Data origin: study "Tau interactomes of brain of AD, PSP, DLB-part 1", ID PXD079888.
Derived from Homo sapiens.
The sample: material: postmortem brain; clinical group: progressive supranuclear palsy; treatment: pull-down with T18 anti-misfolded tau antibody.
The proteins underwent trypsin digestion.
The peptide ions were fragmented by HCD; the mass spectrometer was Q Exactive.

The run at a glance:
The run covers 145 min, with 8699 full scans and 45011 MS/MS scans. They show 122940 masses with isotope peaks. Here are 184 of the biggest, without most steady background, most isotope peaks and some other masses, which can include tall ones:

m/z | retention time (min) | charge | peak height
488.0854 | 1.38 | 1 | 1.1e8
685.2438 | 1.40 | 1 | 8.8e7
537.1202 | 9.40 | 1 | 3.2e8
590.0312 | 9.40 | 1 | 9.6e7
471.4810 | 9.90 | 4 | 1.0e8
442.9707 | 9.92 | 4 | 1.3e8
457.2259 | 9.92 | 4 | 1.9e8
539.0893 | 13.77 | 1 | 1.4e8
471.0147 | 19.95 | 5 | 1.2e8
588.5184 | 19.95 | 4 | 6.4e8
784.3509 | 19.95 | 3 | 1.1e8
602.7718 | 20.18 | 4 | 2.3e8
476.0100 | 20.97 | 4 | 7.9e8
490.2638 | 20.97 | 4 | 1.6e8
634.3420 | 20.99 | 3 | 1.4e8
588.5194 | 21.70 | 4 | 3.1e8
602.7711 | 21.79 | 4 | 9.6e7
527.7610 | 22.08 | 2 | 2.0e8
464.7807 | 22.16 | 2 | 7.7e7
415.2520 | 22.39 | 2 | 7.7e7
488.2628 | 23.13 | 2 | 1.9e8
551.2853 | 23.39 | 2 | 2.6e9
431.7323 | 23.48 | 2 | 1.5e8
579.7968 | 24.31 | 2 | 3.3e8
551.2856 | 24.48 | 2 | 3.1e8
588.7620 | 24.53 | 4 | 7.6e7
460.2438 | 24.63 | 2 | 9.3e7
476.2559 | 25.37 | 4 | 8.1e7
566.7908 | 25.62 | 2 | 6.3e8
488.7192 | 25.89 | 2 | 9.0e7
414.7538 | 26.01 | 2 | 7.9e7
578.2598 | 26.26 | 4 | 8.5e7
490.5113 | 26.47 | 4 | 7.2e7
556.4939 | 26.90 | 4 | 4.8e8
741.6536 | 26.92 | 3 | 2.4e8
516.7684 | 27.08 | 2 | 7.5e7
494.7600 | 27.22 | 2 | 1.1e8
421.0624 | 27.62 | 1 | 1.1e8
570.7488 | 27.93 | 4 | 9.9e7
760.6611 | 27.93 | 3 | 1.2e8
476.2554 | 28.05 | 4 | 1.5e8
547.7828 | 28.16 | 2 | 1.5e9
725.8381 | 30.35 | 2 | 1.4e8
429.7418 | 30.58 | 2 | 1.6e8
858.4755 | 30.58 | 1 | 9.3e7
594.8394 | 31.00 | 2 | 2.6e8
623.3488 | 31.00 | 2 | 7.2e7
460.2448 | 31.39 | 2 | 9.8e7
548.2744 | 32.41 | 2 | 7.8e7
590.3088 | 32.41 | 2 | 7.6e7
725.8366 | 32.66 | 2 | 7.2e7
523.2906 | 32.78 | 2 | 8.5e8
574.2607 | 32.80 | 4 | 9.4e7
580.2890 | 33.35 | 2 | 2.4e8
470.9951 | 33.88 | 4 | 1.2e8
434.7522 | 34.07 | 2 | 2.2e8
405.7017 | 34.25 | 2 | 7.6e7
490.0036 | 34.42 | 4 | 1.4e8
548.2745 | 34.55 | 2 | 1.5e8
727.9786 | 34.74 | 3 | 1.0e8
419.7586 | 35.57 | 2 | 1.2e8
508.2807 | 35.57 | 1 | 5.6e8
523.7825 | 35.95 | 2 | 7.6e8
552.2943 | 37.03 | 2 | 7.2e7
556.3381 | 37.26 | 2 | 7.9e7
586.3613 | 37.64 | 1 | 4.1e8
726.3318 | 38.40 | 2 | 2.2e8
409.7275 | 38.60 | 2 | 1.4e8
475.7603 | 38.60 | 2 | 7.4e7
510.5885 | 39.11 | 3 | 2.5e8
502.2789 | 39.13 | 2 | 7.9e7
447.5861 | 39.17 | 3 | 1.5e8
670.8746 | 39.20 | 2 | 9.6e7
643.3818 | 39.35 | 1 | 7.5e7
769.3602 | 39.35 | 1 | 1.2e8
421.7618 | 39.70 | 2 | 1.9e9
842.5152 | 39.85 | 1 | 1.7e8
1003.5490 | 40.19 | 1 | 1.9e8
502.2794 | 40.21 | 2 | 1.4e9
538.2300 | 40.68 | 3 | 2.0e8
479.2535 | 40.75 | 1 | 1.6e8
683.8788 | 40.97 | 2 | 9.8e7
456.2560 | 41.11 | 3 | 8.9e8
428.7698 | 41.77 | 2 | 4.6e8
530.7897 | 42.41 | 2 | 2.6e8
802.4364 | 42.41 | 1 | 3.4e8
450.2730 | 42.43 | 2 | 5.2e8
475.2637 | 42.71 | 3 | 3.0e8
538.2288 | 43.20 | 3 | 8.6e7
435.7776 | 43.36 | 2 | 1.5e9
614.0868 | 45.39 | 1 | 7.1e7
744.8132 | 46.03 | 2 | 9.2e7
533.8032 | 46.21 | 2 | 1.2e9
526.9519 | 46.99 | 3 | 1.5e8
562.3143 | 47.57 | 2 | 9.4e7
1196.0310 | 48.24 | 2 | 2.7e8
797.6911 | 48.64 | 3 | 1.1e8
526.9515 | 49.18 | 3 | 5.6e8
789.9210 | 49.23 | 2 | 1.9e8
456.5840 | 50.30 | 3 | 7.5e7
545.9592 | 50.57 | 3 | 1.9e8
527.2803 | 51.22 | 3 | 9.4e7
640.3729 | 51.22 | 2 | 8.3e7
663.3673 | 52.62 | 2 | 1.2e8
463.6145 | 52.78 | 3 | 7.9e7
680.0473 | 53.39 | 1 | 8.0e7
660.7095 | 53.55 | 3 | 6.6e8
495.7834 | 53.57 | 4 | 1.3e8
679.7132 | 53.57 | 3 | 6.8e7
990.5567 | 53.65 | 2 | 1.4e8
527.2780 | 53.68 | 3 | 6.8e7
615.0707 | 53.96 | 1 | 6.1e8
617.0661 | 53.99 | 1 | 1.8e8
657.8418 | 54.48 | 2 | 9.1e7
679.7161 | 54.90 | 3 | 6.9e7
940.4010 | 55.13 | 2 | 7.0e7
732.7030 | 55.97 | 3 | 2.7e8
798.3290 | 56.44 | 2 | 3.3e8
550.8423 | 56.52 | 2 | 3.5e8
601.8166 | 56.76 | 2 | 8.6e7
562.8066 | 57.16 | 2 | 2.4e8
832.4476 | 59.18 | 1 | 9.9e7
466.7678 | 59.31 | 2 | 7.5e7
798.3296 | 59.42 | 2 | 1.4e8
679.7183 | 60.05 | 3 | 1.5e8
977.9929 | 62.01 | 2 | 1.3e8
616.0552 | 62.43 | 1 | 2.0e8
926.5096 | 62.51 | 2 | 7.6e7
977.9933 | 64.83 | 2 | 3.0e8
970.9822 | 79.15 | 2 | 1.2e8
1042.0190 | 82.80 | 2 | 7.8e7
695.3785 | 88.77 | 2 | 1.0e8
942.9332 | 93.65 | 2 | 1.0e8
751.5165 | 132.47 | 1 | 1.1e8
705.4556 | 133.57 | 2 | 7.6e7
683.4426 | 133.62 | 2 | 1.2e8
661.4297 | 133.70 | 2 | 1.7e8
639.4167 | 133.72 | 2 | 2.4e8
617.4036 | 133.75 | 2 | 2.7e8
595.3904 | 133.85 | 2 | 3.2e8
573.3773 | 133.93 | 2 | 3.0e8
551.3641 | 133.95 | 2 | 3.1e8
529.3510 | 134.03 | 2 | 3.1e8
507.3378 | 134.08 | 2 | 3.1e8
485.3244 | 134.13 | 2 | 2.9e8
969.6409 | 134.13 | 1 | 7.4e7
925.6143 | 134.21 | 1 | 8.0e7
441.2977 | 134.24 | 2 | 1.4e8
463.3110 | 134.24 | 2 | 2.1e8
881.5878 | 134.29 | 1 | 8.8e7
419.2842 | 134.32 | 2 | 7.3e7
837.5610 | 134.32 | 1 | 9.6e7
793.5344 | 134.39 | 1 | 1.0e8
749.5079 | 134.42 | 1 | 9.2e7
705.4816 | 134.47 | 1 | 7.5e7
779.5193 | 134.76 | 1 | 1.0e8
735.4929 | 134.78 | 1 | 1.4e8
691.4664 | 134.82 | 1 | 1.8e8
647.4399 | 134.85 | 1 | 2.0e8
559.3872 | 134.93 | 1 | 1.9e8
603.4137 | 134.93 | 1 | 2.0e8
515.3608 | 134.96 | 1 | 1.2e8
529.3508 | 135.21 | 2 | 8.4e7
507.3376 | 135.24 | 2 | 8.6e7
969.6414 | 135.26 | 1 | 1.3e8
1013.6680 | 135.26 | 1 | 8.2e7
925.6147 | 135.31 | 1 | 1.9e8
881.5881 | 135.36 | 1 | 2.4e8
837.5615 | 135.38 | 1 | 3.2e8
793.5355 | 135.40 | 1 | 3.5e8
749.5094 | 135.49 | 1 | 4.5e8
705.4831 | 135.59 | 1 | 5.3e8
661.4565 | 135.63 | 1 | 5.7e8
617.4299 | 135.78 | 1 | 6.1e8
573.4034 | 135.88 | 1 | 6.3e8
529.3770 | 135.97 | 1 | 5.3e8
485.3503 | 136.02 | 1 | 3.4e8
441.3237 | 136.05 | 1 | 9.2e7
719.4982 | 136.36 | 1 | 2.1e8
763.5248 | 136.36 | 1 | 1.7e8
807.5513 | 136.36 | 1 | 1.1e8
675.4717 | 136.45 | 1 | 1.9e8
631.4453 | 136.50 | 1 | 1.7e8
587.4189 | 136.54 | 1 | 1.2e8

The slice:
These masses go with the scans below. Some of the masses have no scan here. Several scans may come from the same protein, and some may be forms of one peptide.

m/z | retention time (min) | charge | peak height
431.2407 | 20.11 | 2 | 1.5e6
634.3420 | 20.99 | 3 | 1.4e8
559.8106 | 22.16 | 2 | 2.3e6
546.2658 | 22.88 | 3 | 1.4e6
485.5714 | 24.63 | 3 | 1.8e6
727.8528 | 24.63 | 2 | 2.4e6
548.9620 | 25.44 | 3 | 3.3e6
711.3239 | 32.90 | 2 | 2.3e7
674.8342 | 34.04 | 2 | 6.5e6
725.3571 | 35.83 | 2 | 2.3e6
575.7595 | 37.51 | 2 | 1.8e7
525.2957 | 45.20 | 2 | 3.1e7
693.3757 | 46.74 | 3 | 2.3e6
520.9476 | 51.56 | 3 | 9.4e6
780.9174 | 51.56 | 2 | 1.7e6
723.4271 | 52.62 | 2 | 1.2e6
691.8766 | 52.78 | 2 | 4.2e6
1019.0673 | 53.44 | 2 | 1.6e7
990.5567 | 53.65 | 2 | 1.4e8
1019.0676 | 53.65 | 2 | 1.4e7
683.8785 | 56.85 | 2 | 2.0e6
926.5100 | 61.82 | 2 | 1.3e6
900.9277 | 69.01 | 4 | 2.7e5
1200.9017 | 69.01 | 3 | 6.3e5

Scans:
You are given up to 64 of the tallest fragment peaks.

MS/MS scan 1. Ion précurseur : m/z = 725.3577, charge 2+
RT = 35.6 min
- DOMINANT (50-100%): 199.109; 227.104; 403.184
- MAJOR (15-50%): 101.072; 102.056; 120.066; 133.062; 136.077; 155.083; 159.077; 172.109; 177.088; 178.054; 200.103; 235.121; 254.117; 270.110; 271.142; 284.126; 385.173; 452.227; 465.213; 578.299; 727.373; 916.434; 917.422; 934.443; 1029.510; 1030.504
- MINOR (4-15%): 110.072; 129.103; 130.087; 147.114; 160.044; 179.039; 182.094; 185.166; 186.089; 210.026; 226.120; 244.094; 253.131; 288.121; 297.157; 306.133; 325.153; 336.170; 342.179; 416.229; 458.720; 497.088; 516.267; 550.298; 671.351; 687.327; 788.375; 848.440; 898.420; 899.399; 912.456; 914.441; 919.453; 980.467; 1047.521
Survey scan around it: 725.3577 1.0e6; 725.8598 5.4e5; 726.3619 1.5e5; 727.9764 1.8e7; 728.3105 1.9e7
Match: QAAAQPHTEIPEGT
Confidence in the match: 0.99
Matched peaks:
  120.066 y1
  177.088 y2
  306.133 y3
  403.184 y4
  516.267 y5
  980.467 y9
  200.103 b2
  271.142 b3
  342.179 b4
  934.443 b9
  1047.521 b10
  102.056 y1-H2O
  159.077 y2-H2O
  288.121 y3-H2O
  385.173 y4-H2O
  182.094 b2-H2O
  253.131 b3-H2O
  254.117 b3-NH3
  325.153 b4-NH3
  452.227 b5-H2O
  687.327 b7-NH3
  788.375 b8-NH3
  916.434 b9-H2O
  917.422 b9-NH3
  458.720 b9-H2O++
  1029.510 b10-H2O
  1030.504 b10-NH3
  101.072 a1
  172.109 a2
  199.109 int(PE-CO)
  226.120 int(QP)
  227.104 int(PE)
  235.121 int(PH)
  284.126 int(PEG)
  297.157 int(AQP)
  336.170 int(PHT)
  465.213 int(PHTE)
  578.299 int(PHTEI)
  110.072 H immonium

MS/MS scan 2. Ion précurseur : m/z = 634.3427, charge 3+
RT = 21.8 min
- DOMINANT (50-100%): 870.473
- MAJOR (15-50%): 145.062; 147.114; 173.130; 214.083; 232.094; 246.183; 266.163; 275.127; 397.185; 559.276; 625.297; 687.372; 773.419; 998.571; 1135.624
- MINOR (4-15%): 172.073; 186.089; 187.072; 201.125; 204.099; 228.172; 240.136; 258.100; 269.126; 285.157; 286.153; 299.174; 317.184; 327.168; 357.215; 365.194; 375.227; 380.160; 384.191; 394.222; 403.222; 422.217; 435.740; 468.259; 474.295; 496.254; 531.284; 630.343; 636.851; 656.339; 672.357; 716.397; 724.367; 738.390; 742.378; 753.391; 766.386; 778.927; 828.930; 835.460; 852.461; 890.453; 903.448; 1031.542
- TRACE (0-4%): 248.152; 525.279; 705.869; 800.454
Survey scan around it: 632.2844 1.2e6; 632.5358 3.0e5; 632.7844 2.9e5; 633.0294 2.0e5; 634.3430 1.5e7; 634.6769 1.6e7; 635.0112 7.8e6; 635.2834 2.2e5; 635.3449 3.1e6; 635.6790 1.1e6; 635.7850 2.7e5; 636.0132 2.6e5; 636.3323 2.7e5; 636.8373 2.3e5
Match: GNIHHKPGGGQVEVKSEK
Confidence in the match: 0.75
Matched peaks:
  147.114 y1
  172.073 b2
  285.157 b3
  422.217 b4
  559.276 b5
  687.372 b6
  656.339 b13++
  705.869 b14++
  800.454 y7-H2O
  394.222 a4
  531.284 a5

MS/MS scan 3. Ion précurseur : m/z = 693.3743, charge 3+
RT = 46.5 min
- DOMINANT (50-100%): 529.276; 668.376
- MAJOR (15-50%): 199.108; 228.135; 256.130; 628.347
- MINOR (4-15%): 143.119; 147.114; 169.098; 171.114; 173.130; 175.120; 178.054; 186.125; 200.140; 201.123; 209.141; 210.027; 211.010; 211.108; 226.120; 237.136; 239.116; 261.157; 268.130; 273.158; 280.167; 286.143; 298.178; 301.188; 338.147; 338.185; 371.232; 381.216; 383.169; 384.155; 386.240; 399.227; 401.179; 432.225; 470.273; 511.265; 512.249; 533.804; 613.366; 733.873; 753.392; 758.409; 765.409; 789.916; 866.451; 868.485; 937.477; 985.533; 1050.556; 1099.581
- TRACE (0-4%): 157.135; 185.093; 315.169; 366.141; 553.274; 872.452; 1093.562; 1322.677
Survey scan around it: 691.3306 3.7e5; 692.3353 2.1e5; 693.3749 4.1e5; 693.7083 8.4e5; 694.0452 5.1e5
Match: VQSK(cam)IGSLDNITHVPGGGNK
Confidence in the match: 0.80
Alternatives: VQSKIGSLD(cam)NITHVPGGGNK - 0.10
Matched peaks for the first candidate:
  147.114 y1
  261.157 y2
  432.225 y5
  529.276 y6
  628.347 y7
  765.409 y8
  866.451 y9
  1093.562 y11
  789.916 y16++
  228.135 b2
  315.169 b3
  613.366 b5
  985.533 b9
  1099.581 b10
  512.249 y6-NH3
  211.108 b2-NH3
  298.178 b5-H2O++
  872.452 b17-NH3++
  200.140 a2
  143.119 int(IG-CO)
  171.114 int(IG)
  173.130 int(SL-CO)
  201.123 int(SL)
  209.141 int(HV-CO)
  237.136 int(HV)
  239.116 int(TH)
  273.158 int(SK(cam))
  338.185 int(THV)
  371.232 int(IGSL)
  383.169 int(PGGGN)
  386.240 int(SK(cam)I)

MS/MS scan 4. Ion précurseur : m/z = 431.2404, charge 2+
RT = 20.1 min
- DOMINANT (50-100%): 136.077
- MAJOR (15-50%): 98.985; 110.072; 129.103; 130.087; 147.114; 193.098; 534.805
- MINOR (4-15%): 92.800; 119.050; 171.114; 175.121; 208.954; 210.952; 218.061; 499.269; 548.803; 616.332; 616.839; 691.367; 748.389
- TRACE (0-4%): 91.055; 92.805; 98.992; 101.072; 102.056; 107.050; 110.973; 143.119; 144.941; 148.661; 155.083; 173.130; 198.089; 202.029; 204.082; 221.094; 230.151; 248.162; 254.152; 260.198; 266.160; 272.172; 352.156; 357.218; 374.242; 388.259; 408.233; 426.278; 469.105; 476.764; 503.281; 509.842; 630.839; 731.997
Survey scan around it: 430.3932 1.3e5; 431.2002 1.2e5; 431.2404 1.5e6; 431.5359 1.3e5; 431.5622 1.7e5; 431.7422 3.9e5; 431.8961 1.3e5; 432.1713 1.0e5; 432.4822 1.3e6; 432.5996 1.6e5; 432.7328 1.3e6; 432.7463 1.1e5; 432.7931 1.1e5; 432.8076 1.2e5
Match: IGSTENLK
Confidence in the match: 0.99
Matched peaks:
  147.114 y1
  260.198 y2
  374.242 y3
  503.281 y4
  691.367 y6
  748.389 y7
  171.114 b2
  129.103 y1-H2O
  130.087 y1-NH3
  357.218 y3-NH3
  143.119 a2
  230.151 a3
  102.056 E immonium

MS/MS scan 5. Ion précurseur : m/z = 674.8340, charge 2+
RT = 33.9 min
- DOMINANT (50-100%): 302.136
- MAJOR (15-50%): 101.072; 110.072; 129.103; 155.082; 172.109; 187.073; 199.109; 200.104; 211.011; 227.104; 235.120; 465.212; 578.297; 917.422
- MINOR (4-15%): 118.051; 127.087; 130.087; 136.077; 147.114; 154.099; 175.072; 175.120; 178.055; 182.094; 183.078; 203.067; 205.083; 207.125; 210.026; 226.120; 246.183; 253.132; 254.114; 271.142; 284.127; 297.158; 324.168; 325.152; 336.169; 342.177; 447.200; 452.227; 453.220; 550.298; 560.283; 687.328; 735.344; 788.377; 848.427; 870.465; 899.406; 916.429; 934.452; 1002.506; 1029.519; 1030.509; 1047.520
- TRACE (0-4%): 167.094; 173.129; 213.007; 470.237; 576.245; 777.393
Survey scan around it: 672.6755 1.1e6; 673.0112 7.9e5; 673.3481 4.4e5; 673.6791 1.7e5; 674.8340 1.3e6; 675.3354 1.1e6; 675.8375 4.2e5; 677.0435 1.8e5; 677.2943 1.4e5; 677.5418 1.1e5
Compared with scan 1, this peptide measures about 101.05 Da lighter. The peaks in common include that scan's b2, b3, b4, b9 and b10. Moved by the same mass: scan 1's y3 to 205.083 (y2 here), y4 to 302.136 (y3 here).
Match: QAAAQPHTEIPEG
Confidence in the match: 0.99
Matched peaks:
  205.083 y2
  302.136 y3
  200.104 b2
  271.142 b3
  342.177 b4
  470.237 b5
  934.452 b9
  1047.520 b10
  187.073 y2-H2O
  284.127 y3-H2O
  182.094 b2-H2O
  183.078 b2-NH3
  253.132 b3-H2O
  254.114 b3-NH3
  324.168 b4-H2O
  325.152 b4-NH3
  452.227 b5-H2O
  687.328 b7-NH3
  788.377 b8-NH3
  916.429 b9-H2O
  917.422 b9-NH3
  1029.519 b10-H2O
  1030.509 b10-NH3
  101.072 a1
  172.109 a2
  199.109 int(PE-CO)
  207.125 int(PH-CO)
  226.120 int(QP)
  227.104 int(PE)
  235.120 int(PH)
  297.158 int(AQP)
  336.169 int(PHT)
  465.212 int(PHTE)
  578.297 int(PHTEI)
  110.072 H immonium

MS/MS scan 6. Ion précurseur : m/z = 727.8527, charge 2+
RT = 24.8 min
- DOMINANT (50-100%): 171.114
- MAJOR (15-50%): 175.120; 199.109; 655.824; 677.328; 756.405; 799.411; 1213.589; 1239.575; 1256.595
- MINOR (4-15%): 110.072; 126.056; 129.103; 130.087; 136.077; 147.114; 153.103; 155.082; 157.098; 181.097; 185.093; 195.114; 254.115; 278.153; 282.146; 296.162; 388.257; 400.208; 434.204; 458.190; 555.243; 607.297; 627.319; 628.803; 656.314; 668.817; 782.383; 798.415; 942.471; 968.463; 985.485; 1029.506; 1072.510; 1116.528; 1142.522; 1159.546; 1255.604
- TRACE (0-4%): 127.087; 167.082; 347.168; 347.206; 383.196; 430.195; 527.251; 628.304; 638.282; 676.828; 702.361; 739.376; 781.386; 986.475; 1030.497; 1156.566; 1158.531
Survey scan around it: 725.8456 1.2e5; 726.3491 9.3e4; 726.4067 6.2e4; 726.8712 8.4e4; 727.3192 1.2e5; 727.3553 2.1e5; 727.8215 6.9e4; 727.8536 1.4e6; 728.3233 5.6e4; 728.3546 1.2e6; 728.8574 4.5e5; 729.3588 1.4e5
Match: TPPSSGEPPK(carb)SGDR
Confidence in the match: 0.90
Matched peaks:
  175.120 y1
  347.168 y3
  434.204 y4
  702.361 y6
  799.411 y7
  400.208 y7++
  985.485 y9
  1072.510 y10
  1159.546 y11
  1256.595 y12
  628.803 y12++
  677.328 y13++
  199.109 b2
  296.162 b3
  383.196 b4
  527.251 b6
  782.383 y7-NH3
  968.463 y9-NH3
  1142.522 y11-NH3
  1239.575 y12-NH3
  668.817 y13-NH3++
  181.097 b2-H2O
  278.153 b3-H2O
  638.282 b7-H2O
  171.114 a2
  157.098 int(PS-CO)
  167.082 int(PS-H2O)
  185.093 int(PS)
  195.114 int(PP)
  282.146 int(PPS)
  458.190 int(PSSGE)
  555.243 int(PPSSGE)

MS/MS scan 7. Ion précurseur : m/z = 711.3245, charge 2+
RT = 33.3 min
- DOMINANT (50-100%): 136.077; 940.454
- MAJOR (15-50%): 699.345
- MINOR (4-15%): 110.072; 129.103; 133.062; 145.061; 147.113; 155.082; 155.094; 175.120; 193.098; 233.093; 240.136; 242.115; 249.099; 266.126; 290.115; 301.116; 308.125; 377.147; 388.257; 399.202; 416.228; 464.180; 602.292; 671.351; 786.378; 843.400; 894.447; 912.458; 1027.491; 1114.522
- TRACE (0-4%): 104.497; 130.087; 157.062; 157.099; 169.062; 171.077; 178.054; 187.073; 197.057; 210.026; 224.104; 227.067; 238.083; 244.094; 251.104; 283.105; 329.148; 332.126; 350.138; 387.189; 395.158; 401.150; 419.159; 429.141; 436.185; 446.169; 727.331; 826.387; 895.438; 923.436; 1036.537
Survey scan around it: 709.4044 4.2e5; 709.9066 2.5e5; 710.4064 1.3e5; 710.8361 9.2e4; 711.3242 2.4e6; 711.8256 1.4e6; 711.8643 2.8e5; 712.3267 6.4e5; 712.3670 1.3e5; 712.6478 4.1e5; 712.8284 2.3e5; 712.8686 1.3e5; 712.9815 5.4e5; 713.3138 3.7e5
Match: SGYSSPGSPGT(fo)PGSR
Confidence in the match: 0.85
Matched peaks:
  175.120 y1
  416.228 y4
  602.292 y6
  699.345 y7
  786.378 y8
  843.400 y9
  940.454 y10
  1027.491 y11
  1114.522 y12
  145.061 b2
  308.125 b3
  395.158 b4
  399.202 y4-NH3
  923.436 y10-NH3
  290.115 b3-H2O
  377.147 b4-H2O
  464.180 b5-H2O
  155.082 int(PG)
  169.062 int(GT(fo)-H2O)
  187.073 int(GT(fo))
  224.104 int(SPG-H2O)
  233.093 int(YS-H2O)
  242.115 int(SPG)
  251.104 int(YS)
  329.148 int(SSPG)
  136.077 Y immonium

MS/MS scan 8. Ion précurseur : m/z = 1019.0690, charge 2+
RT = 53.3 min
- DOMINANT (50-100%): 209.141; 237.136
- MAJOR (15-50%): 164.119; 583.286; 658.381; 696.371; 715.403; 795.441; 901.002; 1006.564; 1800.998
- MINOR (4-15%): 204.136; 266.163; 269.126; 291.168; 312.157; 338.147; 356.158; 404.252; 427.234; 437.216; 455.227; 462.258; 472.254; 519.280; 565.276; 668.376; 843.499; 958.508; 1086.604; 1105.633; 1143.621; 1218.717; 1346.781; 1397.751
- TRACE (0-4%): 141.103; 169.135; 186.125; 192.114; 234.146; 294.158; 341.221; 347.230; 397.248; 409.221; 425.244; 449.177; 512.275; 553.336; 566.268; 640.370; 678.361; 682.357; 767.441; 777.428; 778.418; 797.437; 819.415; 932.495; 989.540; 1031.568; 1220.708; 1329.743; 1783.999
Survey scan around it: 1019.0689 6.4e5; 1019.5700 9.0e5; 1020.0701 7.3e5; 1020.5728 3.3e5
Match: HVPGGGSVQIVYKPVDLSK(cam)
Confidence in the match: 0.70
Alternatives: HVPGGGSVQIVYK(cam)PVDLSK - 0.05
Matched peaks for the first candidate:
  204.136 y1
  291.168 y2
  404.252 y3
  519.280 y4
  715.403 y6
  843.499 y7
  1006.564 y8
  1105.633 y9
  1218.717 y10
  1346.781 y11
  1800.998 y17
  901.002 y17++
  237.136 b2
  819.415 b9
  932.495 b10
  1031.568 b11
  186.125 y1-H2O
  989.540 y8-NH3
  1329.743 y11-NH3
  209.141 a2
  269.126 int(PGGG)
  312.157 int(PVD)
  341.221 int(VQI)
  356.158 int(PGGGS)
  425.244 int(PVDL)
  455.227 int(PGGGSV)
  512.275 int(PVDLS)

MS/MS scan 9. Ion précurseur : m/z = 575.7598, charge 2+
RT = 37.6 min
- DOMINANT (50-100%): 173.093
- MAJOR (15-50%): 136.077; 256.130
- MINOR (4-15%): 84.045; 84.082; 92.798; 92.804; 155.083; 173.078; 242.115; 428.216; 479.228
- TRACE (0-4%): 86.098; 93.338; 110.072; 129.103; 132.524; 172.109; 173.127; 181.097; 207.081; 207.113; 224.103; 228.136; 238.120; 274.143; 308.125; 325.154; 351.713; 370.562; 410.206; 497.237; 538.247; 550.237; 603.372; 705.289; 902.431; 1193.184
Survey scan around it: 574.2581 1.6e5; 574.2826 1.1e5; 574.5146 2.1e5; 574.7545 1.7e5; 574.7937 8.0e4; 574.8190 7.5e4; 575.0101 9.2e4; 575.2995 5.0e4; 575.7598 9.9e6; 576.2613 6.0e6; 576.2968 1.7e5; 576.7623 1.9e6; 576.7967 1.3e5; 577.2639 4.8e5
Match: SGYSSPGSPGTPG
Confidence in the match: 0.75
Matched peaks:
  173.093 y2
  274.143 y3
  428.216 y5
  308.125 b3
  155.083 y2-H2O
  256.130 y3-H2O
  410.206 y5-H2O
  497.237 y6-H2O
  705.289 b8-H2O
  224.103 int(SPG-H2O)
  242.115 int(SPG)
  136.077 Y immonium

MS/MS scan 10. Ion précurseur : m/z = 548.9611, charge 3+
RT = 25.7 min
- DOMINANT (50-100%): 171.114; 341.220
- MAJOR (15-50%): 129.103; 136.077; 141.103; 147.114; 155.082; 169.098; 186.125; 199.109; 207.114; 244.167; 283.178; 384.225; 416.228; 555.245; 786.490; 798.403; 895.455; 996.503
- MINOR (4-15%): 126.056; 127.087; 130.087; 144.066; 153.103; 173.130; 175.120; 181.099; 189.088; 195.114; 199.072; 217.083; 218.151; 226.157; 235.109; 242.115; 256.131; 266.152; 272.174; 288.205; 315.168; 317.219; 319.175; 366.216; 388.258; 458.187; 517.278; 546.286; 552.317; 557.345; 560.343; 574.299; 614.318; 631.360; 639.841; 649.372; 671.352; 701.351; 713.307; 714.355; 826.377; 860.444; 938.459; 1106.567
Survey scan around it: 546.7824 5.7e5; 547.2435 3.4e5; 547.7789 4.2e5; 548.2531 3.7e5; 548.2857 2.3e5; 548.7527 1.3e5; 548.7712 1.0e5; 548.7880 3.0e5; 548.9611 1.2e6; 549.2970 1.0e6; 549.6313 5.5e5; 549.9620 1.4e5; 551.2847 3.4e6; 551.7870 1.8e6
Match: TPPAPK(cam)TPPSSGEPPK
Confidence in the match: 0.65
Alternatives: (cam)-TPPAPKTPPSSGEPPK - 0.05
Matched peaks for the first candidate:
  147.114 y1
  244.167 y2
  341.220 y3
  171.114 y3++
  614.318 y6
  701.351 y7
  798.403 y8
  895.455 y9
  996.503 y10
  639.841 y12++
  199.109 b2
  649.372 b6
  129.103 y1-H2O
  130.087 y1-NH3
  226.157 y2-H2O
  181.099 b2-H2O
  631.360 b6-H2O
  141.103 int(PA-CO)
  169.098 int(PA)
  195.114 int(PP)
  266.152 int(PPA)
  283.178 int(PK(cam))
  366.216 int(PK(cam)T-H2O)
  384.225 int(PK(cam)T)
  458.187 int(PSSGE)
  552.317 int(PAPK(cam)T)
  555.245 int(PPSSGE)

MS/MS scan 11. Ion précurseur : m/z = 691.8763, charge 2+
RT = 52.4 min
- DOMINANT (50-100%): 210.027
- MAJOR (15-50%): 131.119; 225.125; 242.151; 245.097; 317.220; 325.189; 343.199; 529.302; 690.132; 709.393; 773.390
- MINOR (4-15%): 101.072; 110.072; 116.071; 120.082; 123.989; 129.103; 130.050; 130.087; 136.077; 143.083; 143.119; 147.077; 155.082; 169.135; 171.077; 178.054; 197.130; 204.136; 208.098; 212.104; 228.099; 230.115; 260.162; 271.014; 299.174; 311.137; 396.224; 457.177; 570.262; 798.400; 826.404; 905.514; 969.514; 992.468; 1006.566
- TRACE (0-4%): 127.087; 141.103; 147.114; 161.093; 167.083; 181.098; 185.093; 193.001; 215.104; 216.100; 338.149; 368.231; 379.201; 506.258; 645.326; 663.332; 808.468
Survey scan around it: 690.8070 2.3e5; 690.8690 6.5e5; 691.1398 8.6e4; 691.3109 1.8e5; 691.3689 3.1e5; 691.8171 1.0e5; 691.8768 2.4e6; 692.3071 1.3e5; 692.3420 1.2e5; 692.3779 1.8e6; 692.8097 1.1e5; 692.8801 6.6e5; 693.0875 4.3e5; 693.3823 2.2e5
Match: unidentified

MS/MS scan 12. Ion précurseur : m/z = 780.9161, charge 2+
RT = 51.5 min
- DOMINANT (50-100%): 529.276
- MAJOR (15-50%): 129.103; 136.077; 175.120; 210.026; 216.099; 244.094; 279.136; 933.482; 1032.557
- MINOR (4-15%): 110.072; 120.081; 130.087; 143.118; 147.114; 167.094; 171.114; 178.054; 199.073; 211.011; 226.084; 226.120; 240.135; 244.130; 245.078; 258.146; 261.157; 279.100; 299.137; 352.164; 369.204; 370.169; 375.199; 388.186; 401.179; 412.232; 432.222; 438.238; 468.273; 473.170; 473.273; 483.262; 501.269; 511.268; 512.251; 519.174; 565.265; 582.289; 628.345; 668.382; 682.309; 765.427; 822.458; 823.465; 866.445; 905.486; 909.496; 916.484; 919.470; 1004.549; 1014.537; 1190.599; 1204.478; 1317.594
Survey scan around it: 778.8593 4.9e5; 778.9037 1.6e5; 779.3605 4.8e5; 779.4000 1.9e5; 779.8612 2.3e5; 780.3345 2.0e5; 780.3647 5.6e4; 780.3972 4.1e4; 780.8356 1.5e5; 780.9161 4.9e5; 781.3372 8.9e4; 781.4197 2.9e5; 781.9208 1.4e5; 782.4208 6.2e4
Match: IGSLD(-h2o)NITHVPGGGNK
Confidence in the match: 0.85
Matched peaks:
  147.114 y1
  261.157 y2
  375.199 y4
  432.222 y5
  529.276 y6
  628.345 y7
  866.445 y9
  1190.599 y12
  171.114 b2
  258.146 b3
  582.289 b6
  933.482 b9
  1032.557 b10
  129.103 y1-H2O
  130.087 y1-NH3
  244.130 y2-NH3
  512.251 y6-NH3
  240.135 b3-H2O
  565.265 b6-NH3
  1014.537 b10-H2O
  143.118 a2
  905.486 a9
  438.238 int(LD(-h2o)NI)
  110.072 H immonium

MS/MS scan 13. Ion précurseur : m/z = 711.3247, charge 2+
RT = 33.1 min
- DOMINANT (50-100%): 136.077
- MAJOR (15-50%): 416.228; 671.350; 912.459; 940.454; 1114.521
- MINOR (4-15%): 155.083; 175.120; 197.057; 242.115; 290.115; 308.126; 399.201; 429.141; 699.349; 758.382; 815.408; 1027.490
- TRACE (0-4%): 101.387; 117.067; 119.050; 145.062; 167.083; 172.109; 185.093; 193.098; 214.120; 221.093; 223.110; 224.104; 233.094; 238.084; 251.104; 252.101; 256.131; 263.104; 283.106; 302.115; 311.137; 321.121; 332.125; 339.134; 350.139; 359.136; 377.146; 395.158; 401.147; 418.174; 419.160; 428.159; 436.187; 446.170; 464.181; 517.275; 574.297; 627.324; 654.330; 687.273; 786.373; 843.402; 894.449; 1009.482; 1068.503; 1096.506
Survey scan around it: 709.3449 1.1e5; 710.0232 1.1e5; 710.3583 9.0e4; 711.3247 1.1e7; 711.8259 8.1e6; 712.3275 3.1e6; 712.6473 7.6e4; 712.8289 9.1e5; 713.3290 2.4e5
The same precursor as scan 7 and at about the same time. A modification may sit on another residue here, which would move the fragments between the two sites. Shared peaks include that scan's b2, b3, b4, y1, y4, y11 and y12.
Match: SGYSS(fo)PGSPGTPGSR
Confidence in the match: 0.85
Matched peaks:
  175.120 y1
  416.228 y4
  517.275 y5
  574.297 y6
  671.350 y7
  758.382 y8
  815.408 y9
  912.459 y10
  1027.490 y11
  1114.521 y12
  145.062 b2
  308.126 b3
  395.158 b4
  399.201 y4-NH3
  654.330 y7-NH3
  894.449 y10-H2O
  1009.482 y11-H2O
  1096.506 y12-H2O
  290.115 b3-H2O
  377.146 b4-H2O
  117.067 a2
  155.083 int(PG)
  167.083 int(SP-H2O)
  185.093 int(SP)
  193.098 int(GY-CO)
  221.093 int(GY)
  223.110 int(YS-CO)
  224.104 int(PGS-H2O)
  233.094 int(YS-H2O)
  242.115 int(PGS)
  251.104 int(YS)
  256.131 int(PGT)
  136.077 Y immonium

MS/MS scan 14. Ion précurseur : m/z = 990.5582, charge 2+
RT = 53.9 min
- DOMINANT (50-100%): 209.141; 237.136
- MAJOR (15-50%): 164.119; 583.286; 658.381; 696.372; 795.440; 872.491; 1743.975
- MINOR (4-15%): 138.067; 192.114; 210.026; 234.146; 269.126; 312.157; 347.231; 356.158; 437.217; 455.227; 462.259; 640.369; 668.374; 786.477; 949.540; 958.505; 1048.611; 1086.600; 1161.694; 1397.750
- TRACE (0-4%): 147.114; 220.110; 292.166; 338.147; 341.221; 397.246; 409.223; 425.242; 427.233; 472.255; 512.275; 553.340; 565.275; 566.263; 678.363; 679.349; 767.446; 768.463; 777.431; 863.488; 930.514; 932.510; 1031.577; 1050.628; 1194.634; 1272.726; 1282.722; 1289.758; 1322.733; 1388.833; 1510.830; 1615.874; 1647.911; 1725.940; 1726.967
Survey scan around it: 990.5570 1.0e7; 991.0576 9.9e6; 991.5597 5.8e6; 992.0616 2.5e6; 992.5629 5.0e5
Match: HVPGGGSVQIVYKPVDLSK
Confidence in the match: 0.99
Matched peaks:
  147.114 y1
  234.146 y2
  347.231 y3
  462.259 y4
  658.381 y6
  786.477 y7
  949.540 y8
  1048.611 y9
  1161.694 y10
  1289.758 y11
  1388.833 y12
  1743.975 y17
  872.491 y17++
  237.136 b2
  1031.577 b11
  1194.634 b12
  1322.733 b13
  640.369 y6-H2O
  768.463 y7-H2O
  1272.726 y11-NH3
  863.488 y17-H2O++
  1615.874 b16-H2O
  209.141 a2
  269.126 int(PGGG)
  292.166 int(YK)
  312.157 int(PVD)
  341.221 int(VQI)
  356.158 int(PGGGS)
  425.242 int(PVDL)
  455.227 int(PGGGSV)
  512.275 int(PVDLS)

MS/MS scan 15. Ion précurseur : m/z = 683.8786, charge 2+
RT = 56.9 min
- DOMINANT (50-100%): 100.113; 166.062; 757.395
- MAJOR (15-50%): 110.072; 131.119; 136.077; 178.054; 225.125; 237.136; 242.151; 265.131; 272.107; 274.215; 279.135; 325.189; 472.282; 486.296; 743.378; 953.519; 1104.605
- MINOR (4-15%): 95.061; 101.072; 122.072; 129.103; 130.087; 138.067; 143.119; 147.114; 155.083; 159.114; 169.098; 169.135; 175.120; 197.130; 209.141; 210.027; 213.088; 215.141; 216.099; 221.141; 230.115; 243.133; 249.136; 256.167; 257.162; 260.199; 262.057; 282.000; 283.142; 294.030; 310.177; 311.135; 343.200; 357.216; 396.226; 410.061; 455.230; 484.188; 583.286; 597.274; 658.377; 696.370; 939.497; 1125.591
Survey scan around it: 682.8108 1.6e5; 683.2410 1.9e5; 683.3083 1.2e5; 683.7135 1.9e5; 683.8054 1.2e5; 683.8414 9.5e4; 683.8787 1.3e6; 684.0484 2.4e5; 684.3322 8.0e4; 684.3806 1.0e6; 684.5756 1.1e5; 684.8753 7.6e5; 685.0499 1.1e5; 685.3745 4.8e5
Match: LQTAPVPM(cam)PDLK
Confidence in the match: 0.70
Matched peaks:
  147.114 y1
  260.199 y2
  472.282 y4
  757.395 y6
  953.519 y8
  242.151 b2
  343.200 b3
  129.103 y1-H2O
  130.087 y1-NH3
  357.216 y3-H2O
  225.125 b2-NH3
  325.189 b3-H2O
  396.226 b4-H2O
  101.072 Q immonium

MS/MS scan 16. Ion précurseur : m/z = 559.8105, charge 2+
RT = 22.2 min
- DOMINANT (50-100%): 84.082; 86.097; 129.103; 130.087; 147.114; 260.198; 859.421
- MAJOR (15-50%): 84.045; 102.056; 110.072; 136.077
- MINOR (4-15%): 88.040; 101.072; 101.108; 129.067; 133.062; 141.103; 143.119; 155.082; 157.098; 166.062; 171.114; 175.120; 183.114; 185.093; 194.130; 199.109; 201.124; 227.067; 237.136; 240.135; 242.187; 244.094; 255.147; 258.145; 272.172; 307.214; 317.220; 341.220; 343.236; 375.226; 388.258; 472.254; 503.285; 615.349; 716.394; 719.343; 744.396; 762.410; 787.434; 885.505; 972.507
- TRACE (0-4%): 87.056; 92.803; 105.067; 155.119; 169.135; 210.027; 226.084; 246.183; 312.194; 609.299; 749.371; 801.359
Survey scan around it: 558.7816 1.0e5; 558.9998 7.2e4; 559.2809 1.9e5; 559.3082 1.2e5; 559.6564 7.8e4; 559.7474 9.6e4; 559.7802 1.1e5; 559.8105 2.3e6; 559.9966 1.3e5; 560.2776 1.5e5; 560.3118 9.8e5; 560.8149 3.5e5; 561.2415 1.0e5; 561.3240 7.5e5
Match: (ac)-SKIGSTENLK
Confidence in the match: 0.30
Matched peaks:
  147.114 y1
  260.198 y2
  503.285 y4
  258.145 b2
  859.421 b8
  972.507 b9
  129.103 y1-H2O
  130.087 y1-NH3
  242.187 y2-H2O
  240.135 b2-H2O
  102.056 a1
  343.236 a3
  143.119 int(IG-CO)
  171.114 int(IG)
  226.084 int(EN-H2O)
  244.094 int(EN)
  84.045 E-H2O immonium
  84.082 K-NH3 immonium
  86.097 L/I immonium
  87.056 N immonium
  101.108 K immonium

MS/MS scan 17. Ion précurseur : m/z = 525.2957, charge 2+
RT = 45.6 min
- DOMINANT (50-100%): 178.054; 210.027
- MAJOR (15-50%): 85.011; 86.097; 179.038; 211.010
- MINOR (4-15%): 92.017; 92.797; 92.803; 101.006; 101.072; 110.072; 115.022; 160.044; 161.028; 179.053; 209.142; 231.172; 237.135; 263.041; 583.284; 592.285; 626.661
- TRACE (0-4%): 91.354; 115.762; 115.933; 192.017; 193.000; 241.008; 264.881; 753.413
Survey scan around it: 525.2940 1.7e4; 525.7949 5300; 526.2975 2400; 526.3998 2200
Match: HVPGGGSVQIV
Confidence in the match: 0.60
Matched peaks:
  231.172 y2
  237.135 b2
  592.285 b7
  209.142 a2
  86.097 L/I immonium
  101.072 Q immonium
  110.072 H immonium

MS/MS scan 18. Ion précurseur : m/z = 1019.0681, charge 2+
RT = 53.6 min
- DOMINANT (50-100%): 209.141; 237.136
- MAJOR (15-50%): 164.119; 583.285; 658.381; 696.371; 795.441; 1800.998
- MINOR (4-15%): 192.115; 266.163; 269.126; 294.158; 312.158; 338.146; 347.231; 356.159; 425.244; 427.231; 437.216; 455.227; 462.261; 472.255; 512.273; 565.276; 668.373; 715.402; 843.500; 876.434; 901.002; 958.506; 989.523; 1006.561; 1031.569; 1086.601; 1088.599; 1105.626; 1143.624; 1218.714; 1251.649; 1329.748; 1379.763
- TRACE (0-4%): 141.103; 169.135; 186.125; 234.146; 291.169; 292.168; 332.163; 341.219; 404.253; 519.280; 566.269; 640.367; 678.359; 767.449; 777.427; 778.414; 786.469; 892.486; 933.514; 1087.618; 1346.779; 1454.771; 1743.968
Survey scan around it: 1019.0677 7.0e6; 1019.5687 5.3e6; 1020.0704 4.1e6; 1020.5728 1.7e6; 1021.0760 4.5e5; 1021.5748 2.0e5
Match: no reliable match

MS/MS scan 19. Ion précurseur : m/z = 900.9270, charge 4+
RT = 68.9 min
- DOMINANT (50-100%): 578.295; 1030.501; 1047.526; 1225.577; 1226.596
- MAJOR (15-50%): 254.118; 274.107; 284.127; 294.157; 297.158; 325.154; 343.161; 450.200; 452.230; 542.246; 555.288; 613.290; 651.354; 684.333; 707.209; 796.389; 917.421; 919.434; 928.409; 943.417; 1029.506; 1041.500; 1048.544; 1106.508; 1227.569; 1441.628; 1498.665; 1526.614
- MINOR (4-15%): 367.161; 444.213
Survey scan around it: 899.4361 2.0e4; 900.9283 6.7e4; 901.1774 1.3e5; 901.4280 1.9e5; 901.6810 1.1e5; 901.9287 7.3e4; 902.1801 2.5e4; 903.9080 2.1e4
Match: QAAAQPHTEIPEGTTAEEAGIGDTPSLEDEAAGHVT
Confidence in the match: 0.60
Matched peaks:
  555.288 y6
  684.333 y7
  928.409 y9
  1041.500 y10
  1225.577 y12
  613.290 y12++
  1441.628 y14
  1498.665 y15
  1047.526 b10
  254.118 b3-NH3
  325.154 b4-NH3
  452.230 b5-H2O
  917.421 b9-NH3
  1029.506 b10-H2O
  1030.501 b10-NH3
  274.107 int(GDT)
  284.127 int(PEG)
  294.157 int(GHV)
  297.158 int(AQP)
  343.161 int(GIGD)
  542.246 int(PSLED)
  578.295 int(PHTEI)

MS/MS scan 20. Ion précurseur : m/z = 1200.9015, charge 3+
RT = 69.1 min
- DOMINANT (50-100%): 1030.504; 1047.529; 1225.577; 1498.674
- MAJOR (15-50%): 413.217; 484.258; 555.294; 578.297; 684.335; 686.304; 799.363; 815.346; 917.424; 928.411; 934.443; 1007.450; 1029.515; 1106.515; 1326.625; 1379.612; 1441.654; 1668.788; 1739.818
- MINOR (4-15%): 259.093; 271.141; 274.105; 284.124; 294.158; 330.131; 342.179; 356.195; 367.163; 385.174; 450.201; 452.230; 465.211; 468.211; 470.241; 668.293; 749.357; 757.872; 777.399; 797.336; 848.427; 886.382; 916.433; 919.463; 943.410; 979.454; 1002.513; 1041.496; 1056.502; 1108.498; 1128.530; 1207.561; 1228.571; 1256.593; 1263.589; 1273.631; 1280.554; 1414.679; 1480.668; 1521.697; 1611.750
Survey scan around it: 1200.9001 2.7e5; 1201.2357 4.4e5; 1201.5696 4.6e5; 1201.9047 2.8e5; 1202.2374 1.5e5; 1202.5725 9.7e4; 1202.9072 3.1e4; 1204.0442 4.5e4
Relative to scan 1, this peptide measures about 2150.98 Da heavier. Shared peaks include that scan's b3, b4, b9 and b10.
Match: QAAAQPHTEIPEGTTAEEAGIGDTPSLEDEAAGHVT
Confidence in the match: 0.99
Matched peaks:
  356.195 y3
  413.217 y4
  484.258 y5
  555.294 y6
  684.335 y7
  799.363 y8
  928.411 y9
  1041.496 y10
  1128.530 y11
  1225.577 y12
  1326.625 y13
  1441.654 y14
  1498.674 y15
  1611.750 y16
  1668.788 y17
  1739.818 y18
  271.141 b3
  342.179 b4
  470.241 b5
  934.443 b9
  1047.529 b10
  1273.631 b12
  1207.561 y12-H2O
  1480.668 y15-H2O
  452.230 b5-H2O
  916.433 b9-H2O
  917.424 b9-NH3
  1029.515 b10-H2O
  1030.504 b10-NH3
  1256.593 b12-NH3
  1414.679 b14-NH3
  757.872 b15-H2O++
  1228.571 b25-NH3++
  259.093 int(EE)
  274.105 int(GDT)
  284.124 int(PEG)
  294.158 int(GHV)
  330.131 int(AEE)
  385.174 int(PEGT)
  465.211 int(PHTE)
  578.297 int(PHTEI)

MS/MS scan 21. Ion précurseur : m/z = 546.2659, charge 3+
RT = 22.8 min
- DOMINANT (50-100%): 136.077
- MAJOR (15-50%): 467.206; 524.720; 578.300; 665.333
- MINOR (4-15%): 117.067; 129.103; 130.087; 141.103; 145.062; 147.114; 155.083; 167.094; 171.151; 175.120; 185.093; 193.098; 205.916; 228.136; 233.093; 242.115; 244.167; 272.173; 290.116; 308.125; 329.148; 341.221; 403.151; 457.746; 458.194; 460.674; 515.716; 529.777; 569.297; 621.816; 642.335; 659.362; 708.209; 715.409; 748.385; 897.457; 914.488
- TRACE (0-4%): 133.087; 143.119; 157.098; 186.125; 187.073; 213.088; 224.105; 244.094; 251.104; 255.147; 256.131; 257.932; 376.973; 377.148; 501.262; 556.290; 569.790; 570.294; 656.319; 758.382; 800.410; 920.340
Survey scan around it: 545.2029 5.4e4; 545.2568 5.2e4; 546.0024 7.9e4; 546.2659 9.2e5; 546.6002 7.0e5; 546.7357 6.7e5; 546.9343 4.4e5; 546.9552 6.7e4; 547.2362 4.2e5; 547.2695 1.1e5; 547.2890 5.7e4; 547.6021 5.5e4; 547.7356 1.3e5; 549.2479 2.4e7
Against scan 13, this peptide measures about 215.14 Da heavier. Recurring here: scan 13's b2, b3 and y1.
Match: SGYSSPGSPGTPGSRSR
Confidence in the match: 0.99
Matched peaks:
  175.120 y1
  659.362 y6
  914.488 y9
  457.746 y9++
  501.262 y10++
  529.777 y11++
  578.300 y12++
  621.816 y13++
  665.333 y14++
  145.062 b2
  308.125 b3
  642.335 y6-NH3
  800.410 y8-NH3
  897.457 y9-NH3
  569.297 y12-H2O++
  569.790 y12-NH3++
  290.116 b3-H2O
  377.148 b4-H2O
  117.067 a2
  155.083 int(PG)
  157.098 int(SP-CO)
  185.093 int(SP)
  224.105 int(SPG-H2O)
  233.093 int(YS-H2O)
  242.115 int(SPG)
  251.104 int(YS)
  256.131 int(PGT)
  329.148 int(SSPG)
  136.077 Y immonium
  570.294 y12-NH3++ isotope

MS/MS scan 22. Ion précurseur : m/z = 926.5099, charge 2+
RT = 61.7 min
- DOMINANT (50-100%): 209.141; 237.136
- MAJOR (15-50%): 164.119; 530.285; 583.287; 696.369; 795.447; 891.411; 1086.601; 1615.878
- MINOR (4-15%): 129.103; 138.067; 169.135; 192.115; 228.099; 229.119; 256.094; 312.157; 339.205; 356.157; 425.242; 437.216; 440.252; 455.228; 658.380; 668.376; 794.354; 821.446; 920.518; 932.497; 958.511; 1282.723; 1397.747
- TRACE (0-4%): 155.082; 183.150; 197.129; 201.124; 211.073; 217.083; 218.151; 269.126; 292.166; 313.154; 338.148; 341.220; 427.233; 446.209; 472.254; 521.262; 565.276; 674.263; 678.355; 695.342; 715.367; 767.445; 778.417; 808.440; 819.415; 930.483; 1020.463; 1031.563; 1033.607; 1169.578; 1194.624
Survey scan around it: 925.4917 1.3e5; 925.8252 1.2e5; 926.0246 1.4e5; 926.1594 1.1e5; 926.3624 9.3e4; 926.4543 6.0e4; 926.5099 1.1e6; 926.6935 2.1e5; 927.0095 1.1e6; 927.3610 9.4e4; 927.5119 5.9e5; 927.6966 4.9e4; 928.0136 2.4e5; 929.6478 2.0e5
Relative to scan 14, the neutral mass is about 128.10 Da lighter. The peaks in common include that scan's b2, b11 and b12. Shifted by that mass: that scan's y6 to 530.285 (y5 here), y7 to 658.380 (y6 here), y8 to 821.446 (y7 here), y9 to 920.518 (y8 here), y10 to 1033.607 (y9 here).
Match: HVPGGGSVQIVYKPVDLS
Confidence in the match: 0.90
Matched peaks:
  530.285 y5
  658.380 y6
  821.446 y7
  920.518 y8
  1033.607 y9
  1615.878 y16
  808.440 y16++
  237.136 b2
  819.415 b9
  932.497 b10
  1031.563 b11
  1194.624 b12
  201.124 y2-H2O
  209.141 a2
  155.082 int(PG)
  169.135 int(VP-CO)
  197.129 int(VP)
  229.119 int(DL)
  269.126 int(PGGG)
  292.166 int(YK)
  312.157 int(PVD)
  341.220 int(VQI)
  356.157 int(PGGGS)
  425.242 int(PVDL)
  440.252 int(KPVD)
  455.228 int(PGGGSV)

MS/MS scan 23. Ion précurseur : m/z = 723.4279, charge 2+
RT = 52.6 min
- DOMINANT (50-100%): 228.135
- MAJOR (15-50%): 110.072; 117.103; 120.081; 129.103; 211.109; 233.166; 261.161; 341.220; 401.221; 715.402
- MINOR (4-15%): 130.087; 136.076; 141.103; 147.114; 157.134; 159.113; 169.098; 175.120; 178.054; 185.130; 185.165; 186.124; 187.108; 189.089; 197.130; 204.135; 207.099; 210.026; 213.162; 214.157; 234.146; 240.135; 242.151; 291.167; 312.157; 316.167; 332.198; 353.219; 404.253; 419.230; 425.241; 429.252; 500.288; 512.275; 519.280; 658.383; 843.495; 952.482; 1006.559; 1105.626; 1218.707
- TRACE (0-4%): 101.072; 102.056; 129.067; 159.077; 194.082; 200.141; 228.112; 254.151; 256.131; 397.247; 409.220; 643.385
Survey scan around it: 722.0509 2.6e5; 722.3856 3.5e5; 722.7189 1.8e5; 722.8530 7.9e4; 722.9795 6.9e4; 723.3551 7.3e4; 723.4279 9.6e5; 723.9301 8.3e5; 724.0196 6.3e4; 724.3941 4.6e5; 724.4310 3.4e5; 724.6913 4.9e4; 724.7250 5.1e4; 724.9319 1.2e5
Match: VQIVYKPVDLSK(cam)
Confidence in the match: 0.40
Alternatives: VQIVYKPVD(cam)LSK - 0.10
Matched peaks for the first candidate:
  204.135 y1
  291.167 y2
  404.253 y3
  519.280 y4
  715.402 y6
  843.495 y7
  1006.559 y8
  1105.626 y9
  1218.707 y10
  228.135 b2
  341.220 b3
  186.124 y1-H2O
  187.108 y1-NH3
  211.109 b2-NH3
  200.141 a2
  185.165 int(IV-CO)
  197.130 int(PV)
  213.162 int(IV)
  214.157 int(QI-CO)
  242.151 int(QI)
  312.157 int(PVD)
  425.241 int(PVDL)
  512.275 int(PVDLS)
  101.072 Q immonium
  136.076 Y immonium

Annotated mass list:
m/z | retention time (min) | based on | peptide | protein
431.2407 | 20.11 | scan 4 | IGSTENLK | MAPT
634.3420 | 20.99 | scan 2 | GNIHHKPGGGQVEVKSEK (uncertain) | MAPT, if the peptide is right
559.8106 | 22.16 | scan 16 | (ac)-SKIGSTENLK (only a guess) | MAPT, if the peptide is right
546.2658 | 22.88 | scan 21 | SGYSSPGSPGTPGSRSR | MAPT
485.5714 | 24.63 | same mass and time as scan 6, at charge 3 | TPPSSGEPPK(carb)SGDR | MAPT
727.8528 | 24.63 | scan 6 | TPPSSGEPPK(carb)SGDR | MAPT
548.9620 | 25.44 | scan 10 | TPPAPK(cam)TPPSSGEPPK (uncertain) | MAPT, if the peptide is right
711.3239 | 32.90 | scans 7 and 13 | SGYSSPGSPGT(fo)PGSR | MAPT
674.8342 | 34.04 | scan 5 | QAAAQPHTEIPEG | MAPT
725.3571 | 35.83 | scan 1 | QAAAQPHTEIPEGT | MAPT
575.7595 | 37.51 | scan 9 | SGYSSPGSPGTPG (uncertain) | MAPT, if the peptide is right
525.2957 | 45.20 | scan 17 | HVPGGGSVQIV (uncertain) | MAPT, if the peptide is right
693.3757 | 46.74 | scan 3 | VQSK(cam)IGSLDNITHVPGGGNK (site uncertain) | MAPT
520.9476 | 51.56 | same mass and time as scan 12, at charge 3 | IGSLD(-h2o)NITHVPGGGNK | MAPT
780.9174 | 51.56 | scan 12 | IGSLD(-h2o)NITHVPGGGNK | MAPT
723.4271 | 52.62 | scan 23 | VQIVYKPVDLSK(cam) (only a guess) | MAPT, if the peptide is right
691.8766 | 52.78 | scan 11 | unassigned | -
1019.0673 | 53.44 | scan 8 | HVPGGGSVQIVYKPVDLSK(cam) (uncertain) | MAPT, if the peptide is right
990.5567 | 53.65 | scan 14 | HVPGGGSVQIVYKPVDLSK | MAPT
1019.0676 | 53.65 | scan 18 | unassigned | -
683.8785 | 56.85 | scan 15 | LQTAPVPM(cam)PDLK (uncertain) | MAPT, if the peptide is right
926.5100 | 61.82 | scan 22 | HVPGGGSVQIVYKPVDLS | MAPT
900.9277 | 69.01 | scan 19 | QAAAQPHTEIPEGTTAEEAGIGDTPSLEDEAAGHVT (uncertain) | MAPT, if the peptide is right
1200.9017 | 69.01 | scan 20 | QAAAQPHTEIPEGTTAEEAGIGDTPSLEDEAAGHVT | MAPT

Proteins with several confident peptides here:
- Scans 1, 3, 4, 5, 6, 7, 12, 13, 14, 20, 21 and 22: 11 peptides of Microtubule-associated protein tau (MAPT, P10636). These scans cover residues 88-123, 498-528, 577-584, 616-634 and 667-686 of its 758 residues. Scans 2, 8, 9, 10, 15, 16, 17, 19 and 23 may belong here too.